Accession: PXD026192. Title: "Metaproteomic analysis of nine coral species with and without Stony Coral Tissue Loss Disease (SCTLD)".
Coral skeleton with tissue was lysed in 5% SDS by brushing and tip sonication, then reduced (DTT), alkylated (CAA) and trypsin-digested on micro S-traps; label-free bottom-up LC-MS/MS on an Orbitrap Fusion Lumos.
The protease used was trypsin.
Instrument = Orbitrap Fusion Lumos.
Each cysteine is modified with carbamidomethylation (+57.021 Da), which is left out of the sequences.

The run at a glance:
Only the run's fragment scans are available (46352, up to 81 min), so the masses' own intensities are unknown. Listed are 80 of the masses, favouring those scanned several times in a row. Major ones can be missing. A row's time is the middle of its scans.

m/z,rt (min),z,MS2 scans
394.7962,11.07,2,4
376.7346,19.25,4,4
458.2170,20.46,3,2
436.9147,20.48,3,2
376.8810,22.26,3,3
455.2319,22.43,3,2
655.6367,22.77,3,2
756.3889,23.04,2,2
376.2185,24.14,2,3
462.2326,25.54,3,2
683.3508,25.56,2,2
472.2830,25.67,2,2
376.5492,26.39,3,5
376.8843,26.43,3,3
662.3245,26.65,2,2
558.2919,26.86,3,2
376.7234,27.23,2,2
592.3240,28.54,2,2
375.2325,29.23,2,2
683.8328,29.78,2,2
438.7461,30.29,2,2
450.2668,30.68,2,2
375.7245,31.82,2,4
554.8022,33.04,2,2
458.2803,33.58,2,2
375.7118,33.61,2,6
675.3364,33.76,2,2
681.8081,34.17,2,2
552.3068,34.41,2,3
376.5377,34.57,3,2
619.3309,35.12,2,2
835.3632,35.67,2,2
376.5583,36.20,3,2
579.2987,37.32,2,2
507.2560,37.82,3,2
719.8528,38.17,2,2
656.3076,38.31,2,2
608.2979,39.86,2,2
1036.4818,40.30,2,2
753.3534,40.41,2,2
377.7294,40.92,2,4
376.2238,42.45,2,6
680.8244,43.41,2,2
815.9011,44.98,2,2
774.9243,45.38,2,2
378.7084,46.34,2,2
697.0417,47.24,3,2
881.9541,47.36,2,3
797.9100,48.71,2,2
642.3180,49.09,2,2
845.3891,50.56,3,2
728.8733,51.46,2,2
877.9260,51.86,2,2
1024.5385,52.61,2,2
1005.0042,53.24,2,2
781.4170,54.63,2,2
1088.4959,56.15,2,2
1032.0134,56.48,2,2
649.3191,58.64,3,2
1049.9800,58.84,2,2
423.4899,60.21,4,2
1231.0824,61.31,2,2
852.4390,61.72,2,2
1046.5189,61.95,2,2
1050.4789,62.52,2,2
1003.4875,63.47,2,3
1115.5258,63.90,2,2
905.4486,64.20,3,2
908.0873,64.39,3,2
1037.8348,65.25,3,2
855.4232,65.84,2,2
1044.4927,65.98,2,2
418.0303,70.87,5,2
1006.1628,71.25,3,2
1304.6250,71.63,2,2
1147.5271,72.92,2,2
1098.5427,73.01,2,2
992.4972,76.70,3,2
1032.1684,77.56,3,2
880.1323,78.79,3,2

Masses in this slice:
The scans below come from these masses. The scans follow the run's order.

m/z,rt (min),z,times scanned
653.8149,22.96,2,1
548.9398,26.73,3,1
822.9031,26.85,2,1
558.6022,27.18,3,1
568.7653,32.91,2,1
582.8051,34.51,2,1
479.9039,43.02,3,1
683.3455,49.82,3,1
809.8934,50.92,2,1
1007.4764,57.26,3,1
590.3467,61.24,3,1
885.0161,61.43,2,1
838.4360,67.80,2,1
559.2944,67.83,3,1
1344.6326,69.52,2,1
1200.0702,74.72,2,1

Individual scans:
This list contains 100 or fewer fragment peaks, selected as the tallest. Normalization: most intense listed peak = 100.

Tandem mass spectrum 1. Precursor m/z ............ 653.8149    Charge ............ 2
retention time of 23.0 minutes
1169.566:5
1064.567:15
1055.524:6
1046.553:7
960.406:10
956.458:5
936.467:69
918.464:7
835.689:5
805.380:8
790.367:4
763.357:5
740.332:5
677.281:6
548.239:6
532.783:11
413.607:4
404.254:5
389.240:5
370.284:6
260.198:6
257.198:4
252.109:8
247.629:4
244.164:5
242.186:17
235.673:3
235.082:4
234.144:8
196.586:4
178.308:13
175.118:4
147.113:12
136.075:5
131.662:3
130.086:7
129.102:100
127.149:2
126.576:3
Candidates:
#1 HNVCQTYGISK (prob. 0.98)
Identified fragments: y(1) at 147.11, y(2) at 234.14, y(4) at 404.25, y(8) at 956.46, y(9) at 1055.52, y(10) at 1169.57, b(2) at 252.11, b(8) at 960.41, y(1)-18 at 129.10, y(1)-17 at 130.09, b(2)-17 at 235.08, imm Y at 136.08

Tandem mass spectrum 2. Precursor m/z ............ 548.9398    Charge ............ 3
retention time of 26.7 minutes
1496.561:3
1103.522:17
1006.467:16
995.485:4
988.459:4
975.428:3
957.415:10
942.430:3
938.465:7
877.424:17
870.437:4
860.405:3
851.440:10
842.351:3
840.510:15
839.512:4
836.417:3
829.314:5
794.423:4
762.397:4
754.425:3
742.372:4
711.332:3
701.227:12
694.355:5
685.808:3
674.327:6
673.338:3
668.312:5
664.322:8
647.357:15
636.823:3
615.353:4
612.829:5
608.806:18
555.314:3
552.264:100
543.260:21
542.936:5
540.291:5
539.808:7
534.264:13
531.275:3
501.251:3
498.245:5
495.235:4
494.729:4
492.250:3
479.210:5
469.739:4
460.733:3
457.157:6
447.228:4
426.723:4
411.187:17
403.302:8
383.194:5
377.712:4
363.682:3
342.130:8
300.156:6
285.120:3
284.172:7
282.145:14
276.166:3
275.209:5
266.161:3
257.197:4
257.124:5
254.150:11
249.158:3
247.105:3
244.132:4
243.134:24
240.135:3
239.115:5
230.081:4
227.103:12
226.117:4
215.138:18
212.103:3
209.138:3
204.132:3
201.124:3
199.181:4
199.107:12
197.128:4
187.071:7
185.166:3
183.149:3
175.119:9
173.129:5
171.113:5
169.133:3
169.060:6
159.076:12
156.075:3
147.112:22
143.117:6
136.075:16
Candidates:
#1 EGLELPEDEDDKKK (prob. 0.99)
Identified fragments: y(1) at 147.11, y(2) at 275.21, y(3) at 403.30, y(6) at 762.40, y(7) at 877.42, y(8) at 1006.47, y(9) at 1103.52, y(9)(2+) at 552.26, y(10)(2+) at 608.81, b(2) at 187.07, b(3) at 300.16, b(12)(2+) at 685.81, y(2)-18 at 257.20, y(5)-18 at 615.35, y(7)-17 at 860.41, y(8)-18 at 988.46, y(8)-18(2+) at 494.73, y(11)-18(2+) at 664.32, b(2)-18 at 169.06, b(3)-18 at 282.15, b(4)-18 at 411.19, a(2) at 159.08, p-18(3+) at 542.94, p-17(3+) at 543.26, int. GL-28 at 143.12, int. GL at 171.11, int. PE-28 at 199.11, int. LE-28 at 215.14, int. PE at 227.10, int. LE at 243.13, int. PED at 342.13, int. PEDEDD at 701.23, y(8)-18(2+)+i at 495.24

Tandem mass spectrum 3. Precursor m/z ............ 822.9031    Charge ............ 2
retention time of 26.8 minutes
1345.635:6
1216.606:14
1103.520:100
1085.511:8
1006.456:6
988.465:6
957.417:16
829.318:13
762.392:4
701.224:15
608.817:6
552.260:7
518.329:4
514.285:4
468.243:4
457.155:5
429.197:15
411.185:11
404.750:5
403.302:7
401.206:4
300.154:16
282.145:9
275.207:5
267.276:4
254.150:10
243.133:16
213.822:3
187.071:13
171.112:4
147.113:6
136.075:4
The same neutral mass as scan 2, at another charge and at about the same time. The peaks in common include scan 2's b(3), y(1), y(2), y(3), y(6), y(8), y(9) and y(9)(2+).
Candidates:
#1 EGLELPEDEDDKKK (prob. 0.99)
Identified fragments: y(1) at 147.11, y(2) at 275.21, y(3) at 403.30, y(4) at 518.33, y(6) at 762.39, y(8) at 1006.46, y(9) at 1103.52, y(9)(2+) at 552.26, y(10) at 1216.61, y(11) at 1345.64, b(2) at 187.07, b(3) at 300.15, b(4) at 429.20, y(8)-18 at 988.47, y(9)-18 at 1085.51, b(3)-18 at 282.15, b(4)-18 at 411.19, int. GL at 171.11, int. LE at 243.13, int. PEDEDD at 701.22

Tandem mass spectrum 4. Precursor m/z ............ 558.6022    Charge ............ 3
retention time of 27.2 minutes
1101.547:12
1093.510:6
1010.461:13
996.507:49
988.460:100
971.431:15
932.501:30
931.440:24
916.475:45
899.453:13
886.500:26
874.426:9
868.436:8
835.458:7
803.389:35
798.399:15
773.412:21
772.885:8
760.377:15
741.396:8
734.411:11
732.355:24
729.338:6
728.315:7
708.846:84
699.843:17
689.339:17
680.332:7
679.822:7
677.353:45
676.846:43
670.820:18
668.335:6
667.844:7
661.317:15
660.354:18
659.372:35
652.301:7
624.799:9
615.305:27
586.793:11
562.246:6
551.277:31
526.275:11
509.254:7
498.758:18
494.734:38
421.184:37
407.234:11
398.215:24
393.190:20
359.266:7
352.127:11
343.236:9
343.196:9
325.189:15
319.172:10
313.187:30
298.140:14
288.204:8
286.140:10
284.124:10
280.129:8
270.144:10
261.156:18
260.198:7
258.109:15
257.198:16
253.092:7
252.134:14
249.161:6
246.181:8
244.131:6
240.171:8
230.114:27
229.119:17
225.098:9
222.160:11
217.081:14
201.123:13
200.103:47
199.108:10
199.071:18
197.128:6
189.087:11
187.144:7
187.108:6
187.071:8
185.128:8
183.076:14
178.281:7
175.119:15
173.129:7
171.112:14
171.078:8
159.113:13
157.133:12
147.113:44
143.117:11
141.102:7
Candidates:
#1 ESVEGAIGGNAYQHNK (prob. 0.99)
Identified fragments: y(1) at 147.11, y(2) at 261.16, y(3) at 398.22, y(4) at 526.28, y(5) at 689.34, y(6) at 760.38, y(7) at 874.43, y(8) at 931.44, y(9) at 988.46, y(9)(2+) at 494.73, y(10) at 1101.55, y(10)(2+) at 551.28, y(11)(2+) at 586.79, y(12)(2+) at 615.31, y(13)(2+) at 679.82, y(15)(2+) at 772.89, b(2) at 217.08, y(2)-17 at 244.13, y(4)-17 at 509.25, y(9)-17 at 971.43, y(13)-18(2+) at 670.82, b(2)-18 at 199.07, b(3)-18 at 298.14, b(7)-18 at 668.34, a(2) at 189.09, int. EGA at 258.11, int. VEG at 286.14

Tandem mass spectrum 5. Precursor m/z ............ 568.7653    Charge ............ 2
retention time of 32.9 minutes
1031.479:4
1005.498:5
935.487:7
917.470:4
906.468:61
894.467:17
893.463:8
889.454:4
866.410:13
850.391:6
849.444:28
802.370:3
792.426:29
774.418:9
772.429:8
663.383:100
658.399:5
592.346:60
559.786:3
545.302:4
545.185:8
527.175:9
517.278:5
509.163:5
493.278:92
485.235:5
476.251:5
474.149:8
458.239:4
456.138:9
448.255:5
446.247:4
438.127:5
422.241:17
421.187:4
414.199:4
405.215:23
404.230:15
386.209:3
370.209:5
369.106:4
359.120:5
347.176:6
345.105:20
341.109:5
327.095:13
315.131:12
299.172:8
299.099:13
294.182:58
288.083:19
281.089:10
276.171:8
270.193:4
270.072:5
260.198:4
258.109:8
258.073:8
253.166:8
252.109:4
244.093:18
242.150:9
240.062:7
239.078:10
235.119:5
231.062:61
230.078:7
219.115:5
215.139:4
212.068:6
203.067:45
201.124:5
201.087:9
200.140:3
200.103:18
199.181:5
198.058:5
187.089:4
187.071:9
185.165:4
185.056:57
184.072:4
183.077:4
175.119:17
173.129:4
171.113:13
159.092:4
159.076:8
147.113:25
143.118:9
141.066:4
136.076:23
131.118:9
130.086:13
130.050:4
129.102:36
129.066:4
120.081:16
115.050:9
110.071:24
Candidates: unidentified

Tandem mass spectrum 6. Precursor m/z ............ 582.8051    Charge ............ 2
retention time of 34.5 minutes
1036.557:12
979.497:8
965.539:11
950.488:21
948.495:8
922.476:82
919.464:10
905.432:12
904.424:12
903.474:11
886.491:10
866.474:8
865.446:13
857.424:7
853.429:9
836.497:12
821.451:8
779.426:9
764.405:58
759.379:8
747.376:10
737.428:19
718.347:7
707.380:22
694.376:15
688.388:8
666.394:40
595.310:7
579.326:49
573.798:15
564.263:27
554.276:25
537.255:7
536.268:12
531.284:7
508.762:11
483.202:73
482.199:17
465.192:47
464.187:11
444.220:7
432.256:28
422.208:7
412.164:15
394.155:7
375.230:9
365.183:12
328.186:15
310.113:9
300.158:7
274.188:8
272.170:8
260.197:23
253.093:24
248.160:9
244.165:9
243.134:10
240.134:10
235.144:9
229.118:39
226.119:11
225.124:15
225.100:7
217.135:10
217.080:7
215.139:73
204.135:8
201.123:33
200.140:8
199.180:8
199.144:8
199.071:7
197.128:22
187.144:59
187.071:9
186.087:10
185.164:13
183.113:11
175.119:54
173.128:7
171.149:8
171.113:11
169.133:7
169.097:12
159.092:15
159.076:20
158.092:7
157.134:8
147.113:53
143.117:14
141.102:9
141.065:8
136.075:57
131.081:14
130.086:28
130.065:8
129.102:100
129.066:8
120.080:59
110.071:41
Candidates:
#1 ELGTGQFGTVR (prob. 0.99)
Identified fragments: y(1) at 175.12, y(2) at 274.19, y(3) at 375.23, y(4) at 432.26, y(5) at 579.33, y(6) at 707.38, y(7) at 764.41, y(8) at 865.45, y(9) at 922.48, b(2) at 243.13, b(3) at 300.16, y(1)-17 at 158.09, y(7)-17 at 747.38, b(2)-18 at 225.12, a(2) at 215.14, p-18(2+) at 573.80, imm F at 120.08

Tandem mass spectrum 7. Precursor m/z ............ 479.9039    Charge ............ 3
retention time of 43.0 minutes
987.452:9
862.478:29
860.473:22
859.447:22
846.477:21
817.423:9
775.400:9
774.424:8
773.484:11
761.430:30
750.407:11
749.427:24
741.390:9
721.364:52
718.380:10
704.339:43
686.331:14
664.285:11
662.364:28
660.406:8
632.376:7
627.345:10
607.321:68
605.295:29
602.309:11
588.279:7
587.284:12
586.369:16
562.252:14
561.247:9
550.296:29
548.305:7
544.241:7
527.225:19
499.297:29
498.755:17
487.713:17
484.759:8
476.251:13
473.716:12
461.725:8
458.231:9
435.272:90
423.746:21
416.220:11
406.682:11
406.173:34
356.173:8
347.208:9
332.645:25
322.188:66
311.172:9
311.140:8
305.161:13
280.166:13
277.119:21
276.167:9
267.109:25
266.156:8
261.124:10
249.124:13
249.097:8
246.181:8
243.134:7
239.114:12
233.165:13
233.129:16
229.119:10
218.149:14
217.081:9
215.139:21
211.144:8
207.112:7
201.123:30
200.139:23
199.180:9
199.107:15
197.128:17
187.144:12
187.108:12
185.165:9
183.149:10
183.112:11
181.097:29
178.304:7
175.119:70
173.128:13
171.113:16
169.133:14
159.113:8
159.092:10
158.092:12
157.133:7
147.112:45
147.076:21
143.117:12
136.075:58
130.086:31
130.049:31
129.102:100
Candidates:
#1 HEPYHFYFAVK (prob. 0.99)
Identified fragments: y(1) at 147.11, y(2) at 246.18, y(3)(2+) at 159.11, y(5) at 627.35, y(6) at 774.42, b(2) at 267.11, b(4) at 527.23, b(5) at 664.29, b(5)(2+) at 332.65, b(7)(2+) at 487.71, b(8)(2+) at 561.25, y(1)-18 at 129.10, y(1)-17 at 130.09, b(2)-18 at 249.10, a(2) at 239.11, imm Y at 136.08

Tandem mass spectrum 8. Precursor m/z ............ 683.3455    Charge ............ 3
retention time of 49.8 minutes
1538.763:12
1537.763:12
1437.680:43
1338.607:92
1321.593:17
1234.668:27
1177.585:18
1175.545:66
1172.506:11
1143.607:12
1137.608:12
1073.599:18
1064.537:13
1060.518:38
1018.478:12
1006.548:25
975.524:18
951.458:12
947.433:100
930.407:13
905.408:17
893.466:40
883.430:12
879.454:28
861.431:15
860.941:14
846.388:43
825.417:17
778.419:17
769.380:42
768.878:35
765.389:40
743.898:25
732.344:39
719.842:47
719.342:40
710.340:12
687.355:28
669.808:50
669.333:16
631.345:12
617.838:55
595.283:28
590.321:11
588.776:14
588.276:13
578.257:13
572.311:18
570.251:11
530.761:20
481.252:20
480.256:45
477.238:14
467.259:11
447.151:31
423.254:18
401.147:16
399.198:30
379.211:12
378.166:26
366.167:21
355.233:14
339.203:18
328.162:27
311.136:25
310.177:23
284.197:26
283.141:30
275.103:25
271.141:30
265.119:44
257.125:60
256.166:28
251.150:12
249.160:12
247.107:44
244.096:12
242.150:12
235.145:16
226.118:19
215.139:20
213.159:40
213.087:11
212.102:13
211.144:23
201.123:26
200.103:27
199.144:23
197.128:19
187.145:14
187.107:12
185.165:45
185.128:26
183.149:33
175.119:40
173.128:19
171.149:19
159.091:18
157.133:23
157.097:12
Candidates:
#1 GAQAAIVVYDITNTDTFAR and a sodium ion in place of a proton (+21.982 Da), position not fixed by the fragments (prob. 0.90)
Identified fragments: y(1) at 175.12, y(6) at 732.34, y(7) at 846.39, y(8) at 947.43, y(9) at 1060.52, y(9)(2+) at 530.76, y(10) at 1175.55, y(10)(2+) at 588.28, y(11) at 1338.61, y(11)(2+) at 669.81, y(12) at 1437.68, y(12)(2+) at 719.34, y(13)(2+) at 768.88, y(14)(2+) at 825.42, y(15)(2+) at 860.94, b(3) at 257.13, b(4) at 328.16, b(5) at 399.20, y(8)-17 at 930.41, y(11)-17 at 1321.59, y(12)-18(2+) at 710.34, b(4)-17 at 311.14, int. AAI at 256.17, int. AQA at 271.14, int. VVYD at 477.24, y(10)(2+)+i at 588.78, y(12)(2+)+i at 719.84, y(13)(2+)+i at 769.38

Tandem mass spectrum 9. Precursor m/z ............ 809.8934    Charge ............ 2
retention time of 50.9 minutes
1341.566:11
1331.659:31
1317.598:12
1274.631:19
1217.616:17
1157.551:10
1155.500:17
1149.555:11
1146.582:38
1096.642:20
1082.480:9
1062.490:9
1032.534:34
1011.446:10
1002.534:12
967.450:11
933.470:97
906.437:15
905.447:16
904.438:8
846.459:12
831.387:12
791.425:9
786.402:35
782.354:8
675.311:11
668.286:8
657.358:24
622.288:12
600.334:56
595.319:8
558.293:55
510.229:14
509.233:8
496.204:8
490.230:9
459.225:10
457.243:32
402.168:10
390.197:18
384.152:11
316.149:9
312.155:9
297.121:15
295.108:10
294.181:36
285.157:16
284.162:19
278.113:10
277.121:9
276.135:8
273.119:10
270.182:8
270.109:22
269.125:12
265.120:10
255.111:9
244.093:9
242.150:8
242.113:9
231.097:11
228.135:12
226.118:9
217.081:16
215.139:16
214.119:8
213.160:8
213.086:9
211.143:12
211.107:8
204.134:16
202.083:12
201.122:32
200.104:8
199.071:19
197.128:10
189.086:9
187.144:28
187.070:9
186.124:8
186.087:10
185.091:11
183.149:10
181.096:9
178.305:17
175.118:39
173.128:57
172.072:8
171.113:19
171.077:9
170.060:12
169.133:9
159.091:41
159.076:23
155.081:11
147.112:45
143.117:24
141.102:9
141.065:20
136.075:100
Candidates:
#1 ASEGGANVFEVTYFK (prob. 0.99)
Identified fragments: y(1) at 147.11, y(2) at 294.18, y(3) at 457.24, y(4) at 558.29, y(5) at 657.36, y(6) at 786.40, y(7) at 933.47, y(8) at 1032.53, y(9) at 1146.58, y(10) at 1217.62, y(11) at 1274.63, y(12) at 1331.66, b(2) at 159.08, b(2)-18 at 141.07, b(3)-18 at 270.11, b(5)-18 at 384.15, int. GGA at 186.09, int. EGG at 244.09, int. ANV at 285.16, int. NVFE at 490.23, imm Y at 136.08

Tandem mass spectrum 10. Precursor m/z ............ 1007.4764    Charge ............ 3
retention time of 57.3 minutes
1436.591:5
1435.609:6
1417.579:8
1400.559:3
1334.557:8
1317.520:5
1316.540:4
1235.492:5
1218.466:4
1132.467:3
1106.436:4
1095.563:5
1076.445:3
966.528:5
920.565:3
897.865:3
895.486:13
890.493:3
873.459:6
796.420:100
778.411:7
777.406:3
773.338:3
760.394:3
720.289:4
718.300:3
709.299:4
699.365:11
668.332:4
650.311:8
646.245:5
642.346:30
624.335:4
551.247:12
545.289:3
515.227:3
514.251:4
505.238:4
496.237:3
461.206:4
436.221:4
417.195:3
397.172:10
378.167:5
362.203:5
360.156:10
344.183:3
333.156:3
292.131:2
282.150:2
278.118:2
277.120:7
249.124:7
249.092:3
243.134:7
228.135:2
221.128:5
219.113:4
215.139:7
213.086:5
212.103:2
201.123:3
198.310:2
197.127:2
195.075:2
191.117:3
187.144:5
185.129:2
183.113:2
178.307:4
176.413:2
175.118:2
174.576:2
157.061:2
Candidates: no reliable match

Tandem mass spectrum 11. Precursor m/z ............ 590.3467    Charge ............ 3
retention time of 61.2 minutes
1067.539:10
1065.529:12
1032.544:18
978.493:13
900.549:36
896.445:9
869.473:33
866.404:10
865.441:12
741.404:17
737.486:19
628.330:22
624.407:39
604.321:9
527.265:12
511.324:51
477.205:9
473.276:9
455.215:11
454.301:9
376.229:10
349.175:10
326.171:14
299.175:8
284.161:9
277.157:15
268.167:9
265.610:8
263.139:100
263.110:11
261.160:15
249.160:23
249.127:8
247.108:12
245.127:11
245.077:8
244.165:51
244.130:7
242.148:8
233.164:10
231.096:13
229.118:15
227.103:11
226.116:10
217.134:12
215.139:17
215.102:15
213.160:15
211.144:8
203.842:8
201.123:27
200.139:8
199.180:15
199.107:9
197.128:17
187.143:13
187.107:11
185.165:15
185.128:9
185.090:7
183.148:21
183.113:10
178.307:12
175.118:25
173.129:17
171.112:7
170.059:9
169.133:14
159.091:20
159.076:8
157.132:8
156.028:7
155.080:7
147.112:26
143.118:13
Candidates:
#1 KDPVSTLQYLLGPLPK (prob. 0.99)
Identified fragments: y(1) at 147.11, y(2) at 244.17, y(4) at 454.30, y(5) at 511.32, y(6) at 624.41, y(7) at 737.49, y(8) at 900.55, b(2) at 244.13, b(6) at 628.33, b(7) at 741.40, b(8) at 869.47, b(9) at 1032.54, b(2)-18 at 226.12, b(2)-17 at 227.10, int. LGP at 268.17, int. PVS at 284.16

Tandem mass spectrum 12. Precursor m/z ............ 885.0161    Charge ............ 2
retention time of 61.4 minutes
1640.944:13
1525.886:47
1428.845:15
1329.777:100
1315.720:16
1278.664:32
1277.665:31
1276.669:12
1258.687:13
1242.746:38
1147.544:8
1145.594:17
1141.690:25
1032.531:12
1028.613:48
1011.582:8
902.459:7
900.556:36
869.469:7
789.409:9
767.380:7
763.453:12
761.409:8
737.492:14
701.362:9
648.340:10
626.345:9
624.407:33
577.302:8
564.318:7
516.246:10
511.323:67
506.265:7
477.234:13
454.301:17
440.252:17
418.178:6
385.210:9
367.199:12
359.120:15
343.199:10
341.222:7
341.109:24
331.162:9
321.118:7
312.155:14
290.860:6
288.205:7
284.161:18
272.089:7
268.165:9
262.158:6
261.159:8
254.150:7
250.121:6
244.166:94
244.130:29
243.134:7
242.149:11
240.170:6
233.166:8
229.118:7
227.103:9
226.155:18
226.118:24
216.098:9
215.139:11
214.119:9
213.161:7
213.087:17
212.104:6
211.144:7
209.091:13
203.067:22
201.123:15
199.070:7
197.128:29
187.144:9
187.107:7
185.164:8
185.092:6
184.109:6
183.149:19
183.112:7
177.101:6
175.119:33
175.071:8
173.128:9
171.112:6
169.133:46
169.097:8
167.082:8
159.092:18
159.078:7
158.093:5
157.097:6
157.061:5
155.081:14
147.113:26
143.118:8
The same neutral mass as scan 11, in a different charge state and at about the same time. Shared peaks include scan 11's b(9), y(1), y(2), y(4), y(5), y(6), y(7) and y(8).
Candidates:
#1 KDPVSTLQYLLGPLPK (prob. 0.99)
Identified fragments: y(1) at 147.11, y(2) at 244.17, y(4) at 454.30, y(5) at 511.32, y(6) at 624.41, y(7) at 737.49, y(8) at 900.56, y(9) at 1028.61, y(10) at 1141.69, y(11) at 1242.75, y(12) at 1329.78, y(13) at 1428.85, y(14)(2+) at 763.45, b(2) at 244.13, b(4) at 440.25, b(8) at 869.47, b(9) at 1032.53, b(12) at 1315.72, y(2)-18 at 226.16, y(9)-17 at 1011.58, b(2)-18 at 226.12, b(2)-17 at 227.10, int. LG-28 at 143.12, int. GP at 155.08, int. VS-18 at 169.10, int. PV-28 at 169.13, int. LG at 171.11, int. PL-28 at 183.15, int. DP-28 at 185.09, int. VS at 187.11, int. TL-28 at 187.14, int. PV at 197.13, int. PL at 211.14, int. DP at 213.09, int. TL at 215.14, int. LQ at 242.15, int. LGP at 268.17, int. PVS at 284.16, int. DPV at 312.16, int. TLQ at 343.20, int. PVST at 385.21

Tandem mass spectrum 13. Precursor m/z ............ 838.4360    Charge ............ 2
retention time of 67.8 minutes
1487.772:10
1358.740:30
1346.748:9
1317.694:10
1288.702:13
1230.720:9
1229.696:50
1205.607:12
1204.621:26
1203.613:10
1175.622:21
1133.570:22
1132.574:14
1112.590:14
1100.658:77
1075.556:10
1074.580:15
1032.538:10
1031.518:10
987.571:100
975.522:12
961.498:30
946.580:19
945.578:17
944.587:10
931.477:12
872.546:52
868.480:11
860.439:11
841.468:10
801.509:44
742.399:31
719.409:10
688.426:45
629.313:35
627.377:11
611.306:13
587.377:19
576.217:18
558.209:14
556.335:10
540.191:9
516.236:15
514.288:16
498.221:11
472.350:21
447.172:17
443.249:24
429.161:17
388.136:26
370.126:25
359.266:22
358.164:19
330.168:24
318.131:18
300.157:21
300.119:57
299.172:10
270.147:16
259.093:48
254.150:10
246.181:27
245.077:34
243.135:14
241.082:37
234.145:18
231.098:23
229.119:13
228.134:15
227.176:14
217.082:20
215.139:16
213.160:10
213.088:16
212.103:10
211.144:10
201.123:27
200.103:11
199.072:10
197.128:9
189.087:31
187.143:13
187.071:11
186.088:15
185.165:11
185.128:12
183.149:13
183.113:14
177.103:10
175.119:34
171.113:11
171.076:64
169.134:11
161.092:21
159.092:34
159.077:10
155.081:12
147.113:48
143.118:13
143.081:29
Candidates:
#1 STEEELDALTDLLVK (prob. 0.99)
Identified fragments: y(1) at 147.11, y(2) at 246.18, y(3) at 359.27, y(4) at 472.35, y(5) at 587.38, y(6) at 688.43, y(7) at 801.51, y(8) at 872.55, y(9) at 987.57, y(10) at 1100.66, y(11) at 1229.70, y(12) at 1358.74, y(13) at 1487.77, b(2) at 189.09, b(3) at 318.13, b(4) at 447.17, b(5) at 576.22, b(2)-18 at 171.08, b(3)-18 at 300.12, b(4)-18 at 429.16, b(5)-18 at 558.21, a(2) at 161.09, int. LDA at 300.16, int. LTD at 330.17, int. ELD at 358.16, int. EEE-18 at 370.13, int. EEE at 388.14, int. LTDL at 443.25

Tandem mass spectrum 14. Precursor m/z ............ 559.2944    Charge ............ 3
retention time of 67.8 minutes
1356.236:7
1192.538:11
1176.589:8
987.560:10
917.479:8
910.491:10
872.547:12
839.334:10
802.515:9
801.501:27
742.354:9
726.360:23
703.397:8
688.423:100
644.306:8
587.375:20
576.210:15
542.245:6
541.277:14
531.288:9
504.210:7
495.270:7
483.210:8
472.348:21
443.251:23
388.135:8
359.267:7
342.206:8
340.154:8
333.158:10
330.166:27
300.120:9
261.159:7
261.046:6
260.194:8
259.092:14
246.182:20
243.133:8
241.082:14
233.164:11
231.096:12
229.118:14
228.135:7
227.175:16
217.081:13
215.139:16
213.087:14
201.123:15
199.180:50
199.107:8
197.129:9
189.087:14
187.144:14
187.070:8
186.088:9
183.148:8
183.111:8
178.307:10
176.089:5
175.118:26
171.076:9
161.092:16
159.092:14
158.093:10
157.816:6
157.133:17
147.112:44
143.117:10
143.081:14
Same neutral mass as scan 13, in a different charge state and at about the same time. Shared peaks include scan 13's y(2), y(3), y(4), y(5), y(6), y(7), y(8) and y(9).
Candidates:
#1 STEEELDALTDLLVK (prob. 0.99)
Identified fragments: y(1) at 147.11, y(2) at 246.18, y(3) at 359.27, y(4) at 472.35, y(5) at 587.38, y(6) at 688.42, y(7) at 801.50, y(8) at 872.55, y(9) at 987.56, b(2) at 189.09, b(5) at 576.21, b(2)-18 at 171.08, b(3)-18 at 300.12, a(2) at 161.09, int. LTD at 330.17, int. EEE at 388.14, int. LTDL at 443.25

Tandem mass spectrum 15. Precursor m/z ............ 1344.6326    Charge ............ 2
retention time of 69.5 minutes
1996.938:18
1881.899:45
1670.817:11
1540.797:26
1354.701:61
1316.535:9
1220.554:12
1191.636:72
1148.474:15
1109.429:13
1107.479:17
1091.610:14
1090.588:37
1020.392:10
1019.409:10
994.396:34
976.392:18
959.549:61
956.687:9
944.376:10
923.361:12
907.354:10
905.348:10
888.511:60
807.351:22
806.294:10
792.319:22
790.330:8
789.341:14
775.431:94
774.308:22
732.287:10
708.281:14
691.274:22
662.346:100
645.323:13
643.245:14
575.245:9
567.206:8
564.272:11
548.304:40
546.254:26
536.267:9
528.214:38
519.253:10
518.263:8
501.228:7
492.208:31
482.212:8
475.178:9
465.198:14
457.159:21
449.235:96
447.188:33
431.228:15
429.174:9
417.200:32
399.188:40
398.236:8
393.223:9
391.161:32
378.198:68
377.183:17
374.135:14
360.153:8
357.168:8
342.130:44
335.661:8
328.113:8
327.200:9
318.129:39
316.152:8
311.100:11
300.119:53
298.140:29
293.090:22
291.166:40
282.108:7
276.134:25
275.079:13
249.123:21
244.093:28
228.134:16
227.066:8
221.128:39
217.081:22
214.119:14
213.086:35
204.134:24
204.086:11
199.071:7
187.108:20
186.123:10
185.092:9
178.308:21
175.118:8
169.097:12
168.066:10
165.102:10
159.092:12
Candidates:
#1 VSEVFQDPDHWHSMAIMNIASSGK as its M+2 isotope (prob. 0.70)
#2 anything else (prob. 0.30)
Identified fragments: y(2) at 204.13, y(3) at 291.17, y(4) at 378.20, y(5) at 449.24, b(2) at 187.11, b(3) at 316.15, y(2)-18 at 186.12, y(5)-18 at 431.23, b(2)-18 at 169.10, b(3)-18 at 298.14, imm W at 159.09

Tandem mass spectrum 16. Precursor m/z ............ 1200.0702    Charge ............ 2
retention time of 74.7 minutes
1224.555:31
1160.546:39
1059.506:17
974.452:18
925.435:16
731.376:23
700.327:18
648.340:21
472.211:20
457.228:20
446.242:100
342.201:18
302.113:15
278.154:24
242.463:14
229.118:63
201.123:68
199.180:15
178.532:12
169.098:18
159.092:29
Candidates: no reliable match

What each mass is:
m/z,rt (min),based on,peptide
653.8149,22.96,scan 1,HNVCQTYGISK
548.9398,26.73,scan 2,EGLELPEDEDDKKK
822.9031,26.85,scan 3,EGLELPEDEDDKKK
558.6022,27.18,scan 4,ESVEGAIGGNAYQHNK
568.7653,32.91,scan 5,unassigned
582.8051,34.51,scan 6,ELGTGQFGTVR
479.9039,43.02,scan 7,HEPYHFYFAVK
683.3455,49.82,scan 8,"GAQAAIVVYDITNTDTFAR and a sodium ion in place of a proton (+21.982 Da), position not fixed by the fragments"
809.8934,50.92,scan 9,ASEGGANVFEVTYFK
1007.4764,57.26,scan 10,unassigned
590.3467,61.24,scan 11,KDPVSTLQYLLGPLPK
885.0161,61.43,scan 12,KDPVSTLQYLLGPLPK
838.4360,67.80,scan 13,STEEELDALTDLLVK
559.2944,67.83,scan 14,STEEELDALTDLLVK
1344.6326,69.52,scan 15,VSEVFQDPDHWHSMAIMNIASSGK as its M+2 isotope (uncertain)
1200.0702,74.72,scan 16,unassigned